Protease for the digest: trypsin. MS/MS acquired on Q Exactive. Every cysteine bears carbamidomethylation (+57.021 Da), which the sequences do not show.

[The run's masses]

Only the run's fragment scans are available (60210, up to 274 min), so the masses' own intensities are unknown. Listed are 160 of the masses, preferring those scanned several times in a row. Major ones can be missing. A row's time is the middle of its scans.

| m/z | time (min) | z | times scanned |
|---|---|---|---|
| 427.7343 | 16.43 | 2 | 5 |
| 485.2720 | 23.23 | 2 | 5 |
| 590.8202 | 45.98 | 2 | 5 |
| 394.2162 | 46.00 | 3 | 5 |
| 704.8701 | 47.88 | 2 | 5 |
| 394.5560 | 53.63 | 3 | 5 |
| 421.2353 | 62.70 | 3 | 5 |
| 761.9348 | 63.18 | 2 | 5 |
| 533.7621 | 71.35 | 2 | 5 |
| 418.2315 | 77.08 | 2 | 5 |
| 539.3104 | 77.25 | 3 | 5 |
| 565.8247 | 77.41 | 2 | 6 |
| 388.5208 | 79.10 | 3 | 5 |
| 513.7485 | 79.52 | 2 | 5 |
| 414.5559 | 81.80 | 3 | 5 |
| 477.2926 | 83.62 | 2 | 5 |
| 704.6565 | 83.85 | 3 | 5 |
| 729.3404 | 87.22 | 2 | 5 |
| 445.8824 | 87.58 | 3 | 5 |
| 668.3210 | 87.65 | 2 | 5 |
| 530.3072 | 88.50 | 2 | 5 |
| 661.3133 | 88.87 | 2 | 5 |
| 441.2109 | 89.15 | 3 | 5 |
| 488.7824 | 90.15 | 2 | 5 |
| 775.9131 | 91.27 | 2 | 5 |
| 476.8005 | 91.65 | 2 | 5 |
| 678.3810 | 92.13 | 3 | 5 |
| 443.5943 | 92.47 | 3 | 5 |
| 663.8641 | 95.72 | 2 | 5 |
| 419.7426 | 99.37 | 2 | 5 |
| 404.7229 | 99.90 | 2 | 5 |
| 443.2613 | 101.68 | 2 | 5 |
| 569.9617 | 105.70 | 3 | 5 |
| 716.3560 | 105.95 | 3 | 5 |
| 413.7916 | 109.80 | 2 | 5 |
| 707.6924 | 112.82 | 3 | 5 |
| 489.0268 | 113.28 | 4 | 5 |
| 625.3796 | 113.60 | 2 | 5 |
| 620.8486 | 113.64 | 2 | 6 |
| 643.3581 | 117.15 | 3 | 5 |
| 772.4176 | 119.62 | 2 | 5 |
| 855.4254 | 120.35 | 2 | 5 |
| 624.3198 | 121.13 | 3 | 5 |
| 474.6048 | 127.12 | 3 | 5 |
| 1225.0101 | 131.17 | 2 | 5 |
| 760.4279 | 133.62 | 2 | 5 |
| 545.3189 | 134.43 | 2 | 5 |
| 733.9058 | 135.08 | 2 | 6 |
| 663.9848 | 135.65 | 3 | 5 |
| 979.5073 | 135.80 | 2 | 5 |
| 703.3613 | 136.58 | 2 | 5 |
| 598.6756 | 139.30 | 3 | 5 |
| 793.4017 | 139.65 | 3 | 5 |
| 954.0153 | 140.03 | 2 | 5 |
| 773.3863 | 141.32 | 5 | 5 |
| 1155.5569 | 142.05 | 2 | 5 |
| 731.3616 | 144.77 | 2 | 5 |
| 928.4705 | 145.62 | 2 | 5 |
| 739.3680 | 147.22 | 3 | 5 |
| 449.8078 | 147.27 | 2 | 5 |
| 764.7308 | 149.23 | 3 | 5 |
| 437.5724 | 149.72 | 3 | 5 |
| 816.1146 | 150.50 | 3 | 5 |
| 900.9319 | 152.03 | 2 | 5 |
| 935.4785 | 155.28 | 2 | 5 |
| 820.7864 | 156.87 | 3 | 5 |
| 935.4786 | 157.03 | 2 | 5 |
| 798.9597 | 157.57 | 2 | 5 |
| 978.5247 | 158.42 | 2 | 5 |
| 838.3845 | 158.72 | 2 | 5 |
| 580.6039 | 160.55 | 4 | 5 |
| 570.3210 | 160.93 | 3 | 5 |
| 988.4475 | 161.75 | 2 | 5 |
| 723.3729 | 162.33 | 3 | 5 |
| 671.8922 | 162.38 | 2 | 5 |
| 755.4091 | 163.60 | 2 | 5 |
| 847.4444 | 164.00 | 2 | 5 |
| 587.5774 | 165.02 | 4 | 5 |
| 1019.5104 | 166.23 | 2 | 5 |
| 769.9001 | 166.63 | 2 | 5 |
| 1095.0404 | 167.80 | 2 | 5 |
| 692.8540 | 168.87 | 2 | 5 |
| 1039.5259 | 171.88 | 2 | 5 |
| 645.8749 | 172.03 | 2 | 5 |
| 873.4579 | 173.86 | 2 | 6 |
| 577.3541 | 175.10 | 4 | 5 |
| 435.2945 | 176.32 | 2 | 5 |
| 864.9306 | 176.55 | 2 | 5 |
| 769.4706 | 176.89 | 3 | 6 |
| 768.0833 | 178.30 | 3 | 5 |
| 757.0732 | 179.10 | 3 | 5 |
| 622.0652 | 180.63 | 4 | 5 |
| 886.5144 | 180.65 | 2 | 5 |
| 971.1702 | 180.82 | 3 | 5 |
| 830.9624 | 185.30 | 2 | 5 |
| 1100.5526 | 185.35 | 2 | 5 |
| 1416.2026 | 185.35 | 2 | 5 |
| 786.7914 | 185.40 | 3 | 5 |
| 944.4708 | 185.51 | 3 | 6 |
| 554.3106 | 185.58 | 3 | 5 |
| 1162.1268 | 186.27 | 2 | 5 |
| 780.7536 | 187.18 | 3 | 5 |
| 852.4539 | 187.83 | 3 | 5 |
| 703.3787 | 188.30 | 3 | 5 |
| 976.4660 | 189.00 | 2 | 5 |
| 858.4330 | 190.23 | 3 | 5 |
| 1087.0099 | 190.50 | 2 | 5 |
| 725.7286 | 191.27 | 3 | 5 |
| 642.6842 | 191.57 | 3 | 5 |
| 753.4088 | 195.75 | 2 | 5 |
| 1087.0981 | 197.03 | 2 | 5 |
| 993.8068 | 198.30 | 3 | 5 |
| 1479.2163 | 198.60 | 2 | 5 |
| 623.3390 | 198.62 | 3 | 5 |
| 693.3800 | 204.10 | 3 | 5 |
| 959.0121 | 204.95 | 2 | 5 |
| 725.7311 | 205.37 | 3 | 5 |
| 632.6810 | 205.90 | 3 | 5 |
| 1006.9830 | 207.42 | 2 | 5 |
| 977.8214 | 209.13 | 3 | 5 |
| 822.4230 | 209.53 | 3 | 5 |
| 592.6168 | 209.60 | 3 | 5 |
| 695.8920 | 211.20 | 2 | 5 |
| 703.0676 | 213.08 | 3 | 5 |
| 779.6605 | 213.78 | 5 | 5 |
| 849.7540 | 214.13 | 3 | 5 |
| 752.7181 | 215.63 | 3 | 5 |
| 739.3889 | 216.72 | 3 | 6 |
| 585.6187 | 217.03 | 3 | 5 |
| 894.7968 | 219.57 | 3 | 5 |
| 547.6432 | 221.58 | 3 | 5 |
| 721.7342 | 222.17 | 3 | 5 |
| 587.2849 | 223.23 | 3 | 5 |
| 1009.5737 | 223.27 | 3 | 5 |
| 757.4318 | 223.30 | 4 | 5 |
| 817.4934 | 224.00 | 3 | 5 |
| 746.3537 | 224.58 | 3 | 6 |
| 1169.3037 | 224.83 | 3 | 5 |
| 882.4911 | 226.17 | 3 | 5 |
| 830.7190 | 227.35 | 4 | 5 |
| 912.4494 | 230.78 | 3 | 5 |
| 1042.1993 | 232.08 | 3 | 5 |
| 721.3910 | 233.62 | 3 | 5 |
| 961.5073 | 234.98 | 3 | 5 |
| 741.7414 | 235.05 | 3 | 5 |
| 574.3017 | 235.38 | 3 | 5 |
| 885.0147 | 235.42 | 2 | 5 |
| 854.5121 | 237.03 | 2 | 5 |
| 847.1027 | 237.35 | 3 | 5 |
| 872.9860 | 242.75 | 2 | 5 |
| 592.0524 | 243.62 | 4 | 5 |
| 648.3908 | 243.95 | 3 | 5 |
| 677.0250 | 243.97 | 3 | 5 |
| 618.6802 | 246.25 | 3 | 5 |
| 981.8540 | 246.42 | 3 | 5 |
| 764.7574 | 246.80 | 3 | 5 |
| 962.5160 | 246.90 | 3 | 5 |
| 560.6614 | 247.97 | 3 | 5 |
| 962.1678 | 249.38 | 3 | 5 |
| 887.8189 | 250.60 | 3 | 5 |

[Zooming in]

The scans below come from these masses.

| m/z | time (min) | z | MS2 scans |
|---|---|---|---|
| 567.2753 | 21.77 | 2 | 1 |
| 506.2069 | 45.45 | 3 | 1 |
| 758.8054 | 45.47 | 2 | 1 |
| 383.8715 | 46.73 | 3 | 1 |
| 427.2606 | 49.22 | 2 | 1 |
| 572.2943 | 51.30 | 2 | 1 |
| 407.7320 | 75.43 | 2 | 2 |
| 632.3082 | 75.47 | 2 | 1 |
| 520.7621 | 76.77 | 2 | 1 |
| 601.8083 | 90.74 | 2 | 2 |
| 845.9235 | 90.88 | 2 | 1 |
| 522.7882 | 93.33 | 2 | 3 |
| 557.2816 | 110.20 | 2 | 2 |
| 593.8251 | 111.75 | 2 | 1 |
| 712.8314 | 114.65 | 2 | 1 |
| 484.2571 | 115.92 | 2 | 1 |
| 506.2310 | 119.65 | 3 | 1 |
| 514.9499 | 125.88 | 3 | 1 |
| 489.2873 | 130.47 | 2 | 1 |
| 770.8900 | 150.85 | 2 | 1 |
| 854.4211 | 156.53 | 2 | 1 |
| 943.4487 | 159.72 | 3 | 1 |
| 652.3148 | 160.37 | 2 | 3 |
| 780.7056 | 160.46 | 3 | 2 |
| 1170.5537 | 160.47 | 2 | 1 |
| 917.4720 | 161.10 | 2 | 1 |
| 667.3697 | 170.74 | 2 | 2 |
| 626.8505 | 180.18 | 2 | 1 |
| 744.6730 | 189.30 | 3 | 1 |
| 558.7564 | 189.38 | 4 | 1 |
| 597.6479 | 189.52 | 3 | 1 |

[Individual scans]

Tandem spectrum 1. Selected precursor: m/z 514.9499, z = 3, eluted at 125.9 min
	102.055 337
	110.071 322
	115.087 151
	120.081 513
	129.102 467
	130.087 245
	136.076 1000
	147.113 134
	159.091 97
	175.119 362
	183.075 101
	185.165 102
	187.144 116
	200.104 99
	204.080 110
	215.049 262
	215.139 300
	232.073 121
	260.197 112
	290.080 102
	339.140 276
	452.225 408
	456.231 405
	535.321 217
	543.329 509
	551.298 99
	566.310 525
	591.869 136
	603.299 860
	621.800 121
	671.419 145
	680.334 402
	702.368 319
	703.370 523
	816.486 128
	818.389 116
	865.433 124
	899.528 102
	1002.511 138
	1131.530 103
Leading candidate: ACELGLEVKPWIK
Conf.: high, 99%
Peaks accounted for: 147.113: y1; 260.197: y2; 543.329: y4; 671.419: y5; 899.528: y7; 535.321: y9²⁺; 591.869: y10²⁺; 232.073: b2; 129.102: y1-H2O; 130.087: y1-NH3; 204.080: a2; 102.055: immonium E; 159.091: immonium W

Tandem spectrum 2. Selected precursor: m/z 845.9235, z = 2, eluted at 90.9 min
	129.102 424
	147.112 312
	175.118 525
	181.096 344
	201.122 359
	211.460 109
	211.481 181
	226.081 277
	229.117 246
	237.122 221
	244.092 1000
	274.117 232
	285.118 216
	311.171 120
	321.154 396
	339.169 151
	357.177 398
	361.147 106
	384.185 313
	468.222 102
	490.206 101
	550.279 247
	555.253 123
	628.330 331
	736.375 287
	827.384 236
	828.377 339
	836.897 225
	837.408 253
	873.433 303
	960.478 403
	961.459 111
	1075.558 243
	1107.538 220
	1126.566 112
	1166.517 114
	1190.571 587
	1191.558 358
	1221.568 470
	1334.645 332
Leading candidate: ENILNFSHSVSGTSAK
Conf.: high, 99%
Peaks accounted for: 147.112: y1; 550.279: y6; 736.375: y8; 873.433: y9; 960.478: y10; 1107.538: y11; 1221.568: y12; 1334.645: y13; 244.092: b2; 357.177: b3; 129.102: y1-H2O; 201.122: y2-NH3; 226.081: b2-H2O; 339.169: b3-H2O; 836.897: prec-H2O²⁺; 837.408: prec-NH3²⁺

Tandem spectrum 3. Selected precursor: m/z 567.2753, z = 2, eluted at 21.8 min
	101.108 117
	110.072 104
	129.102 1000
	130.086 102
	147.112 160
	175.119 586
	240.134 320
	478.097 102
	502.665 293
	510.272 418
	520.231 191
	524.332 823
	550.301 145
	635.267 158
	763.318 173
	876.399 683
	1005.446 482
Leading candidate: KEIQDETDR
Conf.: high, 99%
Peaks accounted for: 175.119: y1; 520.231: y4; 635.267: y5; 763.318: y6; 876.399: y7; 1005.446: y8; 240.134: b2-H2O; 101.108: a1

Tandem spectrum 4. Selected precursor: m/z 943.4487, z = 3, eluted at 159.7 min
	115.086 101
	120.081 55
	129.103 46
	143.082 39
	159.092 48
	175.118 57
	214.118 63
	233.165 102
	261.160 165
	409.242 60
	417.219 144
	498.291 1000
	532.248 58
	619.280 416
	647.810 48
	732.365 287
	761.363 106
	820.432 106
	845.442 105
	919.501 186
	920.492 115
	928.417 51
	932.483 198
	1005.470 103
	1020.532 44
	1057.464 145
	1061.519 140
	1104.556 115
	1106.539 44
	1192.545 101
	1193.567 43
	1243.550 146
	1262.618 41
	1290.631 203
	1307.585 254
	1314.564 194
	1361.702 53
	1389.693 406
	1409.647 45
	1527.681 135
Leading candidate: (+43.01)-VASTHPLAVTNCNIDMESLISDQNR
Conf.: medium, 80%
Peaks accounted for: 175.118: y1; 417.219: y3; 532.248: y4; 619.280: y5; 732.365: y6; 845.442: y7; 932.483: y8; 1061.519: y9; 1192.545: y10; 1307.585: y11; 143.082: b1; 214.118: b2; 820.432: b8; 919.501: b9; 1020.532: b10; 647.810: b12²⁺; 761.363: b14²⁺; 115.086: a1

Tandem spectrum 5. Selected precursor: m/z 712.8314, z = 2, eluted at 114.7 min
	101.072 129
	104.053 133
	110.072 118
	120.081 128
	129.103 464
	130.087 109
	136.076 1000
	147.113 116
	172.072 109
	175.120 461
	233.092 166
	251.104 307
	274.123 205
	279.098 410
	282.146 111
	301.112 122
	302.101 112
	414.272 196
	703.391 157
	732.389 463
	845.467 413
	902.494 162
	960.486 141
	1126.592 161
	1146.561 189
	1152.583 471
Leading candidate: YDADDISEEVLR
Conf.: fairly high, 90%
Peaks accounted for: 175.120: y1; 732.389: y6; 845.467: y7; 960.486: y8; 1146.561: y10; 279.098: b2; 251.104: a2; 136.076: immonium Y

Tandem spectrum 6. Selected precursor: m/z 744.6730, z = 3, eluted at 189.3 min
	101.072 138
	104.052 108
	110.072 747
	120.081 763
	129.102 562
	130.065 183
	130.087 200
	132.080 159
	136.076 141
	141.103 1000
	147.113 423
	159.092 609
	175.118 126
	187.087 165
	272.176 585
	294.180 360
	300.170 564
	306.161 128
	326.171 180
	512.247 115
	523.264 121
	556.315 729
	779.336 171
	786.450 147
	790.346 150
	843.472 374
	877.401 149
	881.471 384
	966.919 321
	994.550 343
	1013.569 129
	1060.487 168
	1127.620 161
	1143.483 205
Leading candidate: IWFLDHNYHESMFSMFK
Conf.: fairly high, 90%
Peaks accounted for: 147.113: y1; 294.180: y2; 512.247: y4; 877.401: y7; 1143.483: y9; 779.336: y12²⁺; 966.919: y15²⁺; 300.170: b2; 129.102: y1-H2O; 130.087: y1-NH3; 272.176: a2; 104.052: immonium M; 110.072: immonium H; 120.081: immonium F; 136.076: immonium Y; 159.092: immonium W

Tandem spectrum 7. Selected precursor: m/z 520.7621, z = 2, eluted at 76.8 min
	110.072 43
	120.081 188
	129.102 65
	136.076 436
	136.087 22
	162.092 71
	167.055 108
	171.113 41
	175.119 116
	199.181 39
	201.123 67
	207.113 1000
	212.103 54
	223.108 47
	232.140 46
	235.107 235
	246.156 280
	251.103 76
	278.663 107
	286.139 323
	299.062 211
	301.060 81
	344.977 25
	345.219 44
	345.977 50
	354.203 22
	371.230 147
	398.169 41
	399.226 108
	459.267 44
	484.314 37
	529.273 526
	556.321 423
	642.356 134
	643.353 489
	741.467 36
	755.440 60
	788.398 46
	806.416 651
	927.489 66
Leading candidate: SFYSPNLGR
Conf.: high, 99%
Peaks accounted for: 175.119: y1; 232.140: y2; 345.219: y3; 459.267: y4; 556.321: y5; 278.663: y5²⁺; 643.353: y6; 806.416: y7; 235.107: b2; 398.169: b3; 788.398: y7-H2O; 207.113: a2; 212.103: internal PN; 223.108: internal YS-CO; 251.103: internal YS; 120.081: immonium F; 136.076: immonium Y
Looks chimeric with: LGDIIPADAR [z=2] - 171.113: b2; 246.156: y2; 286.139: b3; 399.226: b4; 529.273: y5; 642.356: y6; 755.440: y7; 927.489: y9

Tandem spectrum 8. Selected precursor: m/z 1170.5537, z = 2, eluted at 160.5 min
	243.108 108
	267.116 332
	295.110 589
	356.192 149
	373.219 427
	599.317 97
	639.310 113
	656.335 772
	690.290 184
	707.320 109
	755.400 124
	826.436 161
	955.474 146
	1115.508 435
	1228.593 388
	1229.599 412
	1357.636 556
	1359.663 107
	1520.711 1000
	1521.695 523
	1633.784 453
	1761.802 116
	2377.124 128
Leading candidate: YMVANQLYELCEAVGPEPTR
Conf.: high, 99%
Peaks accounted for: 373.219: y3; 599.317: y5; 656.335: y6; 755.400: y7; 826.436: y8; 955.474: y9; 1115.508: y10; 1228.593: y11; 1357.636: y12; 1520.711: y13; 1633.784: y14; 295.110: b2; 707.320: b6; 356.192: y3-NH3; 639.310: y6-NH3; 690.290: b6-NH3; 267.116: a2; 243.108: internal NQ; 1229.599: y11 isotope

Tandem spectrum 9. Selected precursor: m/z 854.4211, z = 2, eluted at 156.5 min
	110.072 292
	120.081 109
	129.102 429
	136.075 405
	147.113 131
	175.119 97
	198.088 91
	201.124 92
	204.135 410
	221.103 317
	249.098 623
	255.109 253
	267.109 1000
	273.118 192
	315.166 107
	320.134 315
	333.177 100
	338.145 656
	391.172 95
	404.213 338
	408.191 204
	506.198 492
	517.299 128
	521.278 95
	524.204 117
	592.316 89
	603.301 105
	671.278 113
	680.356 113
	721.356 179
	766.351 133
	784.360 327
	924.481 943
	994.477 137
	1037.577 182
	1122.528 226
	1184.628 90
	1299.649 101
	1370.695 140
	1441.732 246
Leading candidate: EHAADFLPFFLSEGK
Conf.: high, 99%
Peaks accounted for: 147.113: y1; 204.135: y2; 333.177: y3; 680.356: y6; 924.481: y8; 1037.577: y9; 1184.628: y10; 1299.649: y11; 1370.695: y12; 1441.732: y13; 267.109: b2; 338.145: b3; 524.204: b5; 671.278: b6; 784.360: b7; 129.102: y1-H2O; 315.166: y3-H2O; 249.098: b2-H2O; 320.134: b3-H2O; 391.172: b4-H2O; 506.198: b5-H2O; 766.351: b7-H2O; 201.124: internal LS; 592.316: internal PFFLS; 721.356: internal PFFLSE; 110.072: immonium H; 120.081: immonium F

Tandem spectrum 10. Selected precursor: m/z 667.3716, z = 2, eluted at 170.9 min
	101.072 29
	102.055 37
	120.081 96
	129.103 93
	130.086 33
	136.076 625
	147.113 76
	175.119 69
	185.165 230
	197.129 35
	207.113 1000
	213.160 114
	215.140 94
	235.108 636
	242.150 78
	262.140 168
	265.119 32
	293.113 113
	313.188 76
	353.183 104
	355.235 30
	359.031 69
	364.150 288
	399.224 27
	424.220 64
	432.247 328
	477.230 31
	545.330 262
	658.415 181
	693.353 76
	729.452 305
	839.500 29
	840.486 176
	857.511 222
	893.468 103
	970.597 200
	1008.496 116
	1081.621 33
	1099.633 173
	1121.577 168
Leading candidate: AYELQALLGLDK
Conf.: high, 99%
Peaks accounted for: 147.113: y1; 262.140: y2; 432.247: y4; 545.330: y5; 658.415: y6; 729.452: y7; 857.511: y8; 970.597: y9; 1099.633: y10; 235.108: b2; 364.150: b3; 477.230: b4; 129.103: y1-H2O; 130.086: y1-NH3; 839.500: y8-H2O; 840.486: y8-NH3; 1081.621: y10-H2O; 207.113: a2; 242.150: internal LQ; 265.119: internal YE-CO; 293.113: internal YE; 313.188: internal LQA; 355.235: internal ALLG; 399.224: internal LGLD; 101.072: immonium Q; 102.055: immonium E; 136.076: immonium Y

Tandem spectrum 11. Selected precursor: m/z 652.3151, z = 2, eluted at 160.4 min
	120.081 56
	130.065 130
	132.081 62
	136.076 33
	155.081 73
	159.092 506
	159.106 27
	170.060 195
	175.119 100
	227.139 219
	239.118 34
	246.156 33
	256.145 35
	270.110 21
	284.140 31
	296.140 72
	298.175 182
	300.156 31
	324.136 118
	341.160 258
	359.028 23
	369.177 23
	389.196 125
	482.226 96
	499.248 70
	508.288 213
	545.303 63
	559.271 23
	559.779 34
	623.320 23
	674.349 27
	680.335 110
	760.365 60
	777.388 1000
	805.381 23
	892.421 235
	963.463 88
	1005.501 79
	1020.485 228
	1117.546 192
Leading candidate: WPGWPGDSVFR
Conf.: high, 99%
Peaks accounted for: 175.119: y1; 508.288: y4; 623.320: y5; 680.335: y6; 777.388: y7; 389.196: y7²⁺; 963.463: y8; 1020.485: y9; 1117.546: y10; 559.271: y10²⁺; 284.140: b2; 341.160: b3; 760.365: y7-NH3; 256.145: a2; 155.081: internal PG; 270.110: internal PGD; 120.081: immonium F; 159.092: immonium W

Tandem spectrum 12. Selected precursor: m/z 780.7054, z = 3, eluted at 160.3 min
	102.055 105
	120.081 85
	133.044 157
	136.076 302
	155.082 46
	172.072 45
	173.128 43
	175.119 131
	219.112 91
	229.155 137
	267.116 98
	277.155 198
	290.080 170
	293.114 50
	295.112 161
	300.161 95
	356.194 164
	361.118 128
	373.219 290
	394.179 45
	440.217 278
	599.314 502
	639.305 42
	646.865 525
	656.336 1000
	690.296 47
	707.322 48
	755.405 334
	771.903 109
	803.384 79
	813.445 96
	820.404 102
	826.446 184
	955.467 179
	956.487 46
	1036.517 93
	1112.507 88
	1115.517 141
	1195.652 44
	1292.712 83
Same neutral mass as scan 8, at another charge and at about the same time. Recurring here: scan 8's b2, b6, y3, y5, y6, y7, y8 and y10.
Leading candidate: YMVANQLYELCEAVGPEPTR
Conf.: high, 99%
Peaks accounted for: 175.119: y1; 373.219: y3; 599.314: y5; 300.161: y5²⁺; 656.336: y6; 755.405: y7; 826.446: y8; 1115.517: y10; 295.112: b2; 394.179: b3; 707.322: b6; 820.404: b7; 1112.507: b9; 356.194: y3-NH3; 639.305: y6-NH3; 690.296: b6-NH3; 803.384: b7-NH3; 267.116: a2; 155.082: internal GP; 277.155: internal LY; 290.080: internal CE; 293.114: internal YE; 361.118: internal CEA; 102.055: immonium E; 133.044: immonium C(cam); 136.076: immonium Y

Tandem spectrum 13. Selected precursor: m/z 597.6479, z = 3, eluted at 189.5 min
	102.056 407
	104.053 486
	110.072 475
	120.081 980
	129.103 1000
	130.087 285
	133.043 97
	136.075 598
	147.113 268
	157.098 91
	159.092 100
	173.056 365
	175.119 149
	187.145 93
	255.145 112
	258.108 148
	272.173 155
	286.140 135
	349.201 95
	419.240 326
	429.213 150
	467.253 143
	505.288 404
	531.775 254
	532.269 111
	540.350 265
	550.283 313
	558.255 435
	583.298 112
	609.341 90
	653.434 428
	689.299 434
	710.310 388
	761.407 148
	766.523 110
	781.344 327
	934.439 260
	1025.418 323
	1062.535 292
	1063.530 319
Leading candidate: KGGLIALLDEACMFPR
Conf.: high, 99%
Peaks accounted for: 175.119: y1; 272.173: y2; 419.240: y3; 550.283: y4; 710.310: y5; 781.344: y6; 1025.418: y8; 540.350: b6; 653.434: b7; 766.523: b8; 255.145: y2-NH3; 532.269: y4-H2O; 102.056: immonium E; 104.053: immonium M; 120.081: immonium F; 133.043: immonium C(cam)

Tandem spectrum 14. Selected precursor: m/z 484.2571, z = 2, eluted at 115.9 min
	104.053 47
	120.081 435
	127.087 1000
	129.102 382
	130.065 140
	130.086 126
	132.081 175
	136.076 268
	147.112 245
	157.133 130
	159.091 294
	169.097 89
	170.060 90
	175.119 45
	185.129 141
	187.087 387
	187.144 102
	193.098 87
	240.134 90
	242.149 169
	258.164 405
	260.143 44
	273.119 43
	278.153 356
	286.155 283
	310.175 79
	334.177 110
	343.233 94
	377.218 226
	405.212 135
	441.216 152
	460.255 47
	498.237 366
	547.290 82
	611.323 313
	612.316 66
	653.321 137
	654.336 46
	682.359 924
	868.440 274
Leading candidate: VWALGYMK
Conf.: high, 99%
Peaks accounted for: 147.112: y1; 278.153: y2; 441.216: y3; 498.237: y4; 611.323: y5; 682.359: y6; 868.440: y7; 286.155: b2; 129.102: y1-H2O; 130.086: y1-NH3; 260.143: y2-H2O; 157.133: internal AL-CO; 185.129: internal AL; 242.149: internal ALG; 334.177: internal LGY; 405.212: internal ALGY; 104.053: immonium M; 136.076: immonium Y; 159.091: immonium W

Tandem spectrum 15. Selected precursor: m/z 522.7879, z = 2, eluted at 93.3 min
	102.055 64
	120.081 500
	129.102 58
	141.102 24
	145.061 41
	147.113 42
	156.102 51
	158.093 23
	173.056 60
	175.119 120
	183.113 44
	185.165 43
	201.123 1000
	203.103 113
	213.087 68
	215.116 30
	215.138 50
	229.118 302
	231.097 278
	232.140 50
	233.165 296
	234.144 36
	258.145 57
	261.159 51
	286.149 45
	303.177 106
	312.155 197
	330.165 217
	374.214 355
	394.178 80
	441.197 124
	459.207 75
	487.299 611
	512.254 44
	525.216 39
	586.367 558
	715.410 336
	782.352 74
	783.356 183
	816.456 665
Leading candidate: DITEVIAAGR
Conf.: high, 99%
Peaks accounted for: 175.119: y1; 232.140: y2; 303.177: y3; 374.214: y4; 487.299: y5; 586.367: y6; 715.410: y7; 816.456: y8; 229.118: b2; 330.165: b3; 459.207: b4; 158.093: y1-NH3; 215.116: y2-NH3; 286.149: y3-NH3; 312.155: b3-H2O; 441.197: b4-H2O; 201.123: a2; 203.103: internal TE-CO; 213.087: internal TE-H2O; 215.138: internal IT; 231.097: internal TE; 102.055: immonium E

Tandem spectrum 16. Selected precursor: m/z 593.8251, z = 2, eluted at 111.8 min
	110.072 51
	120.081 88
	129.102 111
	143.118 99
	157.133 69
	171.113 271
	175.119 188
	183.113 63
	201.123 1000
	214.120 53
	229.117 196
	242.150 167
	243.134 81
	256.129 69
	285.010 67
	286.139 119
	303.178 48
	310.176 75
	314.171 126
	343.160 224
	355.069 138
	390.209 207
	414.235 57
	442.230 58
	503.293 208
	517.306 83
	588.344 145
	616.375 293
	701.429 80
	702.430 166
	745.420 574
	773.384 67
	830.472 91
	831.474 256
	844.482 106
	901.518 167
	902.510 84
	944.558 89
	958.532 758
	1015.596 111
Leading candidate: DLGGVELLSQR
Conf.: high, 99%
Peaks accounted for: 175.119: y1; 303.178: y2; 390.209: y3; 503.293: y4; 616.375: y5; 745.420: y6; 844.482: y7; 901.518: y8; 958.532: y9; 229.117: b2; 286.139: b3; 343.160: b4; 442.230: b5; 414.235: y7-NH3²⁺; 201.123: a2; 143.118: internal LG-CO; 171.113: internal LG; 214.120: internal GGV; 243.134: internal EL

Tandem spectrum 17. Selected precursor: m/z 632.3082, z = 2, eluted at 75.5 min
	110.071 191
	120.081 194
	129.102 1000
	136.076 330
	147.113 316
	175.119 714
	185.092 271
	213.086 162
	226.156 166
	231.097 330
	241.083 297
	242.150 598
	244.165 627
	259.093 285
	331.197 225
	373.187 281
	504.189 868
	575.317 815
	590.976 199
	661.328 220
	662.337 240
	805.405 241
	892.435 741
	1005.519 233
Leading candidate: EEISTEPFSPK
Conf.: high, 99%
Peaks accounted for: 147.113: y1; 244.165: y2; 331.197: y3; 575.317: y5; 805.405: y7; 892.435: y8; 1005.519: y9; 259.093: b2; 129.102: y1-H2O; 226.156: y2-H2O; 241.083: b2-H2O; 231.097: a2; 185.092: internal SP; 120.081: immonium F

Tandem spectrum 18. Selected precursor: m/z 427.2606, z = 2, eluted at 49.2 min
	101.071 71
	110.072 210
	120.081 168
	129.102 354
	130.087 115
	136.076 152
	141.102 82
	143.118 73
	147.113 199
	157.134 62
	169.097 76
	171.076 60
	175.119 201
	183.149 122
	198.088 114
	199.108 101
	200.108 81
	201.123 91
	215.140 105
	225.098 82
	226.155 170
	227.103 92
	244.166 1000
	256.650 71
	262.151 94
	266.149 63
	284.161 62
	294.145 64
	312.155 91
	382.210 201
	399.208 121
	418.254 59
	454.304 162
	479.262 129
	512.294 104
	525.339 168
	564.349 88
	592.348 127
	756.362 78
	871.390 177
Leading candidate: QSIAPIPK
Conf.: high, 99%
Peaks accounted for: 147.113: y1; 244.166: y2; 454.304: y4; 525.339: y5; 129.102: y1-H2O; 130.087: y1-NH3; 226.155: y2-H2O; 198.088: b2-H2O; 312.155: b3-NH3; 382.210: b4-H2O; 479.262: b5-H2O; 592.348: b6-H2O; 101.071: a1; 418.254: prec-H2O²⁺; 141.102: internal AP-CO; 169.097: internal AP; 201.123: internal SI

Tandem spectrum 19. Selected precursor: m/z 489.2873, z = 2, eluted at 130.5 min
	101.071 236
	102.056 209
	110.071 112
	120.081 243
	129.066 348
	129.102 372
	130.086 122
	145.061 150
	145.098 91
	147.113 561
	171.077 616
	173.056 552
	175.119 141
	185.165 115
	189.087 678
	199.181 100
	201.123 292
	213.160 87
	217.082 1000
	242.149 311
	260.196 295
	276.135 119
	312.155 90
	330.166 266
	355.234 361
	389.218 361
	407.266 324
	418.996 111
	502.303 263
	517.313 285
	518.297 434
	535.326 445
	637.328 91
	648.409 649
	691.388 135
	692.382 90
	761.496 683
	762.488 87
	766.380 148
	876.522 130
Leading candidate: TDLIQFIK
Conf.: high, 99%
Peaks accounted for: 147.113: y1; 260.196: y2; 407.266: y3; 535.326: y4; 648.409: y5; 761.496: y6; 876.522: y7; 217.082: b2; 330.166: b3; 129.102: y1-H2O; 130.086: y1-NH3; 517.313: y4-H2O; 518.297: y4-NH3; 312.155: b3-H2O; 189.087: a2; 242.149: internal IQ; 276.135: internal QF; 355.234: internal LIQ; 389.218: internal IQF; 502.303: internal LIQF; 101.071: immonium Q; 120.081: immonium F

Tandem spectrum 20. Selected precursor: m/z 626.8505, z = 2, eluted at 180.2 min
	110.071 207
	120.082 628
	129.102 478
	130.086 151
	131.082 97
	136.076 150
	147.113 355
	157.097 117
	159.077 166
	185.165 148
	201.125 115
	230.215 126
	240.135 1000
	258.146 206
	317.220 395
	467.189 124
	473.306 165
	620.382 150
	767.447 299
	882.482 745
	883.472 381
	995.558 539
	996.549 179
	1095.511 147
Leading candidate: GTVLDFFGVAVK
Conf.: high, 99%
Peaks accounted for: 147.113: y1; 317.220: y3; 473.306: y5; 620.382: y6; 767.447: y7; 882.482: y8; 995.558: y9; 159.077: b2; 258.146: b3; 129.102: y1-H2O; 130.086: y1-NH3; 240.135: b3-H2O; 131.082: a2; 157.097: internal GV; 201.125: internal TV; 120.082: immonium F

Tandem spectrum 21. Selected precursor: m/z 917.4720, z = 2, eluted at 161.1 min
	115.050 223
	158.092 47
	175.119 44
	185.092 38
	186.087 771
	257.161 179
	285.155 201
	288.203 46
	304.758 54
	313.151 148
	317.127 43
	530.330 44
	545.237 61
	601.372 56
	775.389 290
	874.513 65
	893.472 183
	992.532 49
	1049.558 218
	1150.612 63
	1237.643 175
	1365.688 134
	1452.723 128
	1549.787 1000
Leading candidate: (+43.01)-AAVPSGASTGVYEALELR
Conf.: fairly high, 85%
Peaks accounted for: 175.119: y1; 288.203: y2; 530.330: y4; 601.372: y5; 893.472: y7; 992.532: y8; 1049.558: y9; 1150.612: y10; 1237.643: y11; 1365.688: y13; 1452.723: y14; 1549.787: y15; 775.389: y15²⁺; 115.050: b1; 186.087: b2; 285.155: b3; 158.092: a2; 257.161: a3; 185.092: internal PS; 313.151: internal PSGA

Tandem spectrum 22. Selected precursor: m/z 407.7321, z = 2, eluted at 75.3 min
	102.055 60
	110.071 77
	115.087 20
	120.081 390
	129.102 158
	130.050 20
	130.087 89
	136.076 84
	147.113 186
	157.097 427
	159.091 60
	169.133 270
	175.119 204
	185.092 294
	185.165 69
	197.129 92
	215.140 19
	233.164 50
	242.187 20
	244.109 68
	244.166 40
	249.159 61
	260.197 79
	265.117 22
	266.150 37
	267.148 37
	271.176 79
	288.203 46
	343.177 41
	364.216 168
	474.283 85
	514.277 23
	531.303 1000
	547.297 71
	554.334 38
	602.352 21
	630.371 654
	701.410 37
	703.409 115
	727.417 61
Leading candidate: SPVGWLR
Conf.: high, 99%
Peaks accounted for: 175.119: y1; 288.203: y2; 474.283: y3; 531.303: y4; 630.371: y5; 727.417: y6; 364.216: y6²⁺; 185.092: b2; 271.176: y2-NH3; 514.277: y4-NH3; 266.150: b3-H2O; 157.097: a2; 169.133: internal PV-CO; 197.129: internal PV; 244.109: internal GW; 343.177: internal VGW; 159.091: immonium W

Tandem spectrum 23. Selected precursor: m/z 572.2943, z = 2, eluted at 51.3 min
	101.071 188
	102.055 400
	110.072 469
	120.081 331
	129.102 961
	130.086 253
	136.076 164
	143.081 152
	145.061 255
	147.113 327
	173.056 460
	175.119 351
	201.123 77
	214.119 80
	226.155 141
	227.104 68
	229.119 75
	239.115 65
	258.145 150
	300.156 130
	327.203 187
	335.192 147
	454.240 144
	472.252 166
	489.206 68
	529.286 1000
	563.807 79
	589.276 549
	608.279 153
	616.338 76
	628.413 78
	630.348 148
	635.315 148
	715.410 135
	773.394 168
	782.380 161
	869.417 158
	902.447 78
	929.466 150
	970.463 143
Leading candidate: AAVEALPGCAGK
Conf.: high, 99%
Peaks accounted for: 147.113: y1; 589.276: y6; 773.394: y8; 902.447: y9; 143.081: b2; 869.417: b9; 129.102: y1-H2O; 130.086: y1-NH3; 258.145: y3-NH3; 300.156: internal AVE; 102.055: immonium E

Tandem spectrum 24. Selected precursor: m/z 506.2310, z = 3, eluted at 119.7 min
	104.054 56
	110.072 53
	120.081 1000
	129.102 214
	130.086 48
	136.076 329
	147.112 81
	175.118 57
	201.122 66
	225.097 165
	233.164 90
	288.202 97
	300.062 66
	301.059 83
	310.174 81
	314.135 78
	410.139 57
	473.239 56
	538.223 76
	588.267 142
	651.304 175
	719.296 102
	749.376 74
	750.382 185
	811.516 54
Leading candidate: SHPTDLFMDYYK
Conf.: high, 99%
Peaks accounted for: 147.112: y1; 310.174: y2; 473.239: y3; 588.267: y4; 719.296: y5; 225.097: b2; 538.223: b5; 651.304: b6; 129.102: y1-H2O; 130.086: y1-NH3; 314.135: internal PTD; 410.139: internal MDY; 104.054: immonium M; 110.072: immonium H; 120.081: immonium F; 136.076: immonium Y

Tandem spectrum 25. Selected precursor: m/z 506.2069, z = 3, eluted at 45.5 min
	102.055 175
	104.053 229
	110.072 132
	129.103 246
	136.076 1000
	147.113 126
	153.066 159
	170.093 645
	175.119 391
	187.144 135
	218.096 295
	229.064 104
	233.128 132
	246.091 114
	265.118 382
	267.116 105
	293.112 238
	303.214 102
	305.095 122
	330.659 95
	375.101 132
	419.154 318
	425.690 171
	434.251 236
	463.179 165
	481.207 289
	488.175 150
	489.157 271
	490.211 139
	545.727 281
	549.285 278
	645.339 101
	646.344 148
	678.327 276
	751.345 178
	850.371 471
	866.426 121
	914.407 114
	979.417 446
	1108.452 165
Leading candidate: NMYEEGDEDMKR
Conf.: high, 99%
Peaks accounted for: 175.119: y1; 303.214: y2; 434.251: y3; 549.285: y4; 678.327: y5; 850.371: y7; 425.690: y7²⁺; 979.417: y8; 490.211: y8²⁺; 1108.452: y9; 246.091: b2; 330.659: y5-H2O²⁺; 481.207: y8-H2O²⁺; 545.727: y9-H2O²⁺; 229.064: b2-NH3; 218.096: a2; 265.118: internal YE-CO; 293.112: internal YE; 102.055: immonium E; 104.053: immonium M; 136.076: immonium Y

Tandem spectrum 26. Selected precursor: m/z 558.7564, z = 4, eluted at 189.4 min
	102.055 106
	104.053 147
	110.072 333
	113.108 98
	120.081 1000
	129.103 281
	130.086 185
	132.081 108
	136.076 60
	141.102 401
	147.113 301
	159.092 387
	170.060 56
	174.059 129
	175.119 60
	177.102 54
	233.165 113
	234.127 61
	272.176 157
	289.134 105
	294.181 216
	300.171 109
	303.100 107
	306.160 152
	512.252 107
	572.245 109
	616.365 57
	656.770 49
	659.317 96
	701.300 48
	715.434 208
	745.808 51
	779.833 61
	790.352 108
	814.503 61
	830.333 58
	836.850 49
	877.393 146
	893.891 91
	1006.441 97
Same neutral mass as scan 6, at another charge and at about the same time. The peaks in common include scan 6's b2, y1, y2, y4 and y7.
Leading candidate: IWFLDHNYHESMFSMFK
Conf.: high, 99%
Peaks accounted for: 147.113: y1; 294.181: y2; 512.252: y4; 659.317: y5; 790.352: y6; 877.393: y7; 1006.441: y8; 572.245: y9²⁺; 836.850: y13²⁺; 300.171: b2; 129.103: y1-H2O; 130.086: y1-NH3; 272.176: a2; 102.055: immonium E; 104.053: immonium M; 110.072: immonium H; 120.081: immonium F; 136.076: immonium Y; 159.092: immonium W

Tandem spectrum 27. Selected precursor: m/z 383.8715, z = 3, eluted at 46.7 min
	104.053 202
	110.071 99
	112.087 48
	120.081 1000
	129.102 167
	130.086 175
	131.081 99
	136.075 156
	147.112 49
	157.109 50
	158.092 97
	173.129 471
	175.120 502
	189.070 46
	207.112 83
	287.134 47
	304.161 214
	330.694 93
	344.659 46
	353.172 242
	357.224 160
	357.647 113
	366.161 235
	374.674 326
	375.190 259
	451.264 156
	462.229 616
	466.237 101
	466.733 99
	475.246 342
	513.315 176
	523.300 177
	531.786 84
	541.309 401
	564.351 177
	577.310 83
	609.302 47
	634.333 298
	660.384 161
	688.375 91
Leading candidate: SIRPSFSAER
Conf.: high, 99%
Peaks accounted for: 175.120: y1; 304.161: y2; 462.229: y4; 609.302: y5; 475.246: y8²⁺; 531.786: y9²⁺; 357.224: b3; 541.309: b5; 688.375: b6; 157.109: y1-H2O; 158.092: y1-NH3; 287.134: y2-NH3; 466.237: y8-H2O²⁺; 466.733: y8-NH3²⁺; 523.300: b5-H2O; 173.129: a2; 513.315: a5; 660.384: a6; 112.087: immonium R-NH3; 120.081: immonium F

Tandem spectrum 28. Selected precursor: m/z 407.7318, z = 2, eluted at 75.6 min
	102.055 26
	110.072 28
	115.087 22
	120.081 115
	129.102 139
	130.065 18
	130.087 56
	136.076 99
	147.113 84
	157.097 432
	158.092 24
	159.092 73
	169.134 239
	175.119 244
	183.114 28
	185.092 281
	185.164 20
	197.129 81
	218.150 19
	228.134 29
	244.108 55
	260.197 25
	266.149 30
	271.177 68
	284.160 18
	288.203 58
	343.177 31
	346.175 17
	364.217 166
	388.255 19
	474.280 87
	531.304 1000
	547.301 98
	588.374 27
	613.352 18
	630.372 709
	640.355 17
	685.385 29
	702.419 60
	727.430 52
The same precursor as scan 22 and at about the same time. The peaks in common include scan 22's b2, y1, y2, y3, y4, y5, y6 and y6²⁺.
Leading candidate: SPVGWLR
Conf.: high, 99%
Peaks accounted for: 175.119: y1; 288.203: y2; 474.280: y3; 531.304: y4; 630.372: y5; 727.430: y6; 364.217: y6²⁺; 185.092: b2; 284.160: b3; 158.092: y1-NH3; 271.177: y2-NH3; 266.149: b3-H2O; 157.097: a2; 169.134: internal PV-CO; 197.129: internal PV; 244.108: internal GW; 343.177: internal VGW; 159.092: immonium W

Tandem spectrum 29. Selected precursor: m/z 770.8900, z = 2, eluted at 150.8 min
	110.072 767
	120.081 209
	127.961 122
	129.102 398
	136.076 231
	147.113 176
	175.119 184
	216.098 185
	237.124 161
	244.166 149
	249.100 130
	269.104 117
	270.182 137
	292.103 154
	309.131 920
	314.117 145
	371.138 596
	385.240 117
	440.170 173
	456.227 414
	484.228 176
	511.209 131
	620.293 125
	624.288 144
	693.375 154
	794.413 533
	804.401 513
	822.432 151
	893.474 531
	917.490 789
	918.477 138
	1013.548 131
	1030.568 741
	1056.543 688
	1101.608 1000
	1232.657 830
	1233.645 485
Leading candidate: (+43.01)-QHMALLCLGEIGR
Conf.: fairly high, 85%
Peaks accounted for: 175.119: y1; 804.401: y7; 917.490: y8; 1030.568: y9; 1101.608: y10; 1232.657: y11; 309.131: b2; 440.170: b3; 511.209: b4; 624.288: b5; 1013.548: y9-NH3; 292.103: b2-NH3; 269.104: internal HM; 110.072: immonium H

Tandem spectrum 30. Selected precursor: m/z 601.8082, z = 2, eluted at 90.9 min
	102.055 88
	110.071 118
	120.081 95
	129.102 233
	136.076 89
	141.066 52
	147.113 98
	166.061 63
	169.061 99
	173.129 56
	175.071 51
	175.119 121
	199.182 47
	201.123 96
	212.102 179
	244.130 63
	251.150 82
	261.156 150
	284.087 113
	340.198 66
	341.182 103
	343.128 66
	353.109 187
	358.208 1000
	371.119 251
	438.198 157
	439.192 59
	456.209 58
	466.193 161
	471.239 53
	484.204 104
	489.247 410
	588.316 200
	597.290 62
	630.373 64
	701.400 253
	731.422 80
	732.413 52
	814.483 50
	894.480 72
Leading candidate: EGDSLLVMPNK
Conf.: high, 99%
Peaks accounted for: 147.113: y1; 261.156: y2; 358.208: y3; 489.247: y4; 588.316: y5; 701.400: y6; 814.483: y7; 129.102: y1-H2O; 244.130: y2-NH3; 340.198: y3-H2O; 341.182: y3-NH3; 471.239: y4-H2O; 169.061: b2-H2O; 284.087: b3-H2O; 371.119: b4-H2O; 484.204: b5-H2O; 597.290: b6-H2O; 102.055: a1; 173.129: internal SL-CO; 201.123: internal SL; 212.102: internal PN

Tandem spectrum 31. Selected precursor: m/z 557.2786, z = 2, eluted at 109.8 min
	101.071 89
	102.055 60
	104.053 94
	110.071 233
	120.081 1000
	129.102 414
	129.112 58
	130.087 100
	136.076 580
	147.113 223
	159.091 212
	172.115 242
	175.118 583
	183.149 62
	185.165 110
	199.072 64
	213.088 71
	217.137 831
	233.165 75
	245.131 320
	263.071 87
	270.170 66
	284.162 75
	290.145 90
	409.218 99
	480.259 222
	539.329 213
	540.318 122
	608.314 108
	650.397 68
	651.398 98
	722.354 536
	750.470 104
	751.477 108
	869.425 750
Leading candidate: MLFNQAFSR
Conf.: high, 99%
Peaks accounted for: 175.118: y1; 409.218: y3; 480.259: y4; 608.314: y5; 722.354: y6; 869.425: y7; 245.131: b2; 217.137: a2; 101.071: immonium Q; 104.053: immonium M; 120.081: immonium F; 129.112: immonium R

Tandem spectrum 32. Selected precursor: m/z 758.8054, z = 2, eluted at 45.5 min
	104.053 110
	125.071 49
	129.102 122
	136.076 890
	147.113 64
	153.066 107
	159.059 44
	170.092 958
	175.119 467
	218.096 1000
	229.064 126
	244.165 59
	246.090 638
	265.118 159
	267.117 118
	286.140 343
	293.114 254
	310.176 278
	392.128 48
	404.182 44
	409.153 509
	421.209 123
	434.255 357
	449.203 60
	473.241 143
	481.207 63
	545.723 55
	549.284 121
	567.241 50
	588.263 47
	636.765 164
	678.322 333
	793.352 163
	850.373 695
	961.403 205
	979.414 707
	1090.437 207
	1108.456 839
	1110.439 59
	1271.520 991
Same neutral mass as scan 25, at another charge and at about the same time. Shared peaks include that scan's b2, y1, y3, y4, y5, y7, y8 and y9.
Leading candidate: NMYEEGDEDMKR
Conf.: high, 99%
Peaks accounted for: 175.119: y1; 434.255: y3; 549.284: y4; 678.322: y5; 793.352: y6; 850.373: y7; 979.414: y8; 1108.456: y9; 1271.520: y10; 246.090: b2; 409.153: b3; 961.403: y8-H2O; 481.207: y8-H2O²⁺; 1090.437: y9-H2O; 545.723: y9-H2O²⁺; 229.064: b2-NH3; 392.128: b3-NH3; 218.096: a2; 265.118: internal YE-CO; 293.114: internal YE; 104.053: immonium M; 136.076: immonium Y

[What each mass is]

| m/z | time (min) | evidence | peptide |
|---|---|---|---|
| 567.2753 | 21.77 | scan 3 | KEIQDETDR |
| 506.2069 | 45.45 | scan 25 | NMYEEGDEDMKR |
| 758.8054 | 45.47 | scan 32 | NMYEEGDEDMKR |
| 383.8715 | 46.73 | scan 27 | SIRPSFSAER |
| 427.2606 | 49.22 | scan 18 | QSIAPIPK |
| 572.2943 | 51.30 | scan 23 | AAVEALPGCAGK |
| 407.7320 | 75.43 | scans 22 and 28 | SPVGWLR |
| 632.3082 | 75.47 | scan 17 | EEISTEPFSPK |
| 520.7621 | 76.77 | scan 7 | SFYSPNLGR |
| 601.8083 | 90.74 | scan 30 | EGDSLLVMPNK |
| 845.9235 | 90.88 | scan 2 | ENILNFSHSVSGTSAK |
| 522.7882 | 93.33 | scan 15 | DITEVIAAGR |
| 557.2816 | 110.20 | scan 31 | MLFNQAFSR |
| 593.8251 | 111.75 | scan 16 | DLGGVELLSQR |
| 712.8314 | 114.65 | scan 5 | YDADDISEEVLR |
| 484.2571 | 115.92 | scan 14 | VWALGYMK |
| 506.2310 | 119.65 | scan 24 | SHPTDLFMDYYK |
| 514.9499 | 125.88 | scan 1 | ACELGLEVKPWIK |
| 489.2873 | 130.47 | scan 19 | TDLIQFIK |
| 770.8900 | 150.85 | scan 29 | (+43.01)-QHMALLCLGEIGR |
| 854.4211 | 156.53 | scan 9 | EHAADFLPFFLSEGK |
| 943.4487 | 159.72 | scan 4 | (+43.01)-VASTHPLAVTNCNIDMESLISDQNR (uncertain) |
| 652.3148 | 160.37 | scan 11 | WPGWPGDSVFR |
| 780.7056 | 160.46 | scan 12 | YMVANQLYELCEAVGPEPTR |
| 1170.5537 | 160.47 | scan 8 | YMVANQLYELCEAVGPEPTR |
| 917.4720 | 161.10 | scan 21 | (+43.01)-AAVPSGASTGVYEALELR |
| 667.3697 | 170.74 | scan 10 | AYELQALLGLDK |
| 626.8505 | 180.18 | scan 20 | GTVLDFFGVAVK |
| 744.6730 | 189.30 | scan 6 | IWFLDHNYHESMFSMFK |
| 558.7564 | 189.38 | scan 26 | IWFLDHNYHESMFSMFK |
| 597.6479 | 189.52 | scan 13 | KGGLIALLDEACMFPR |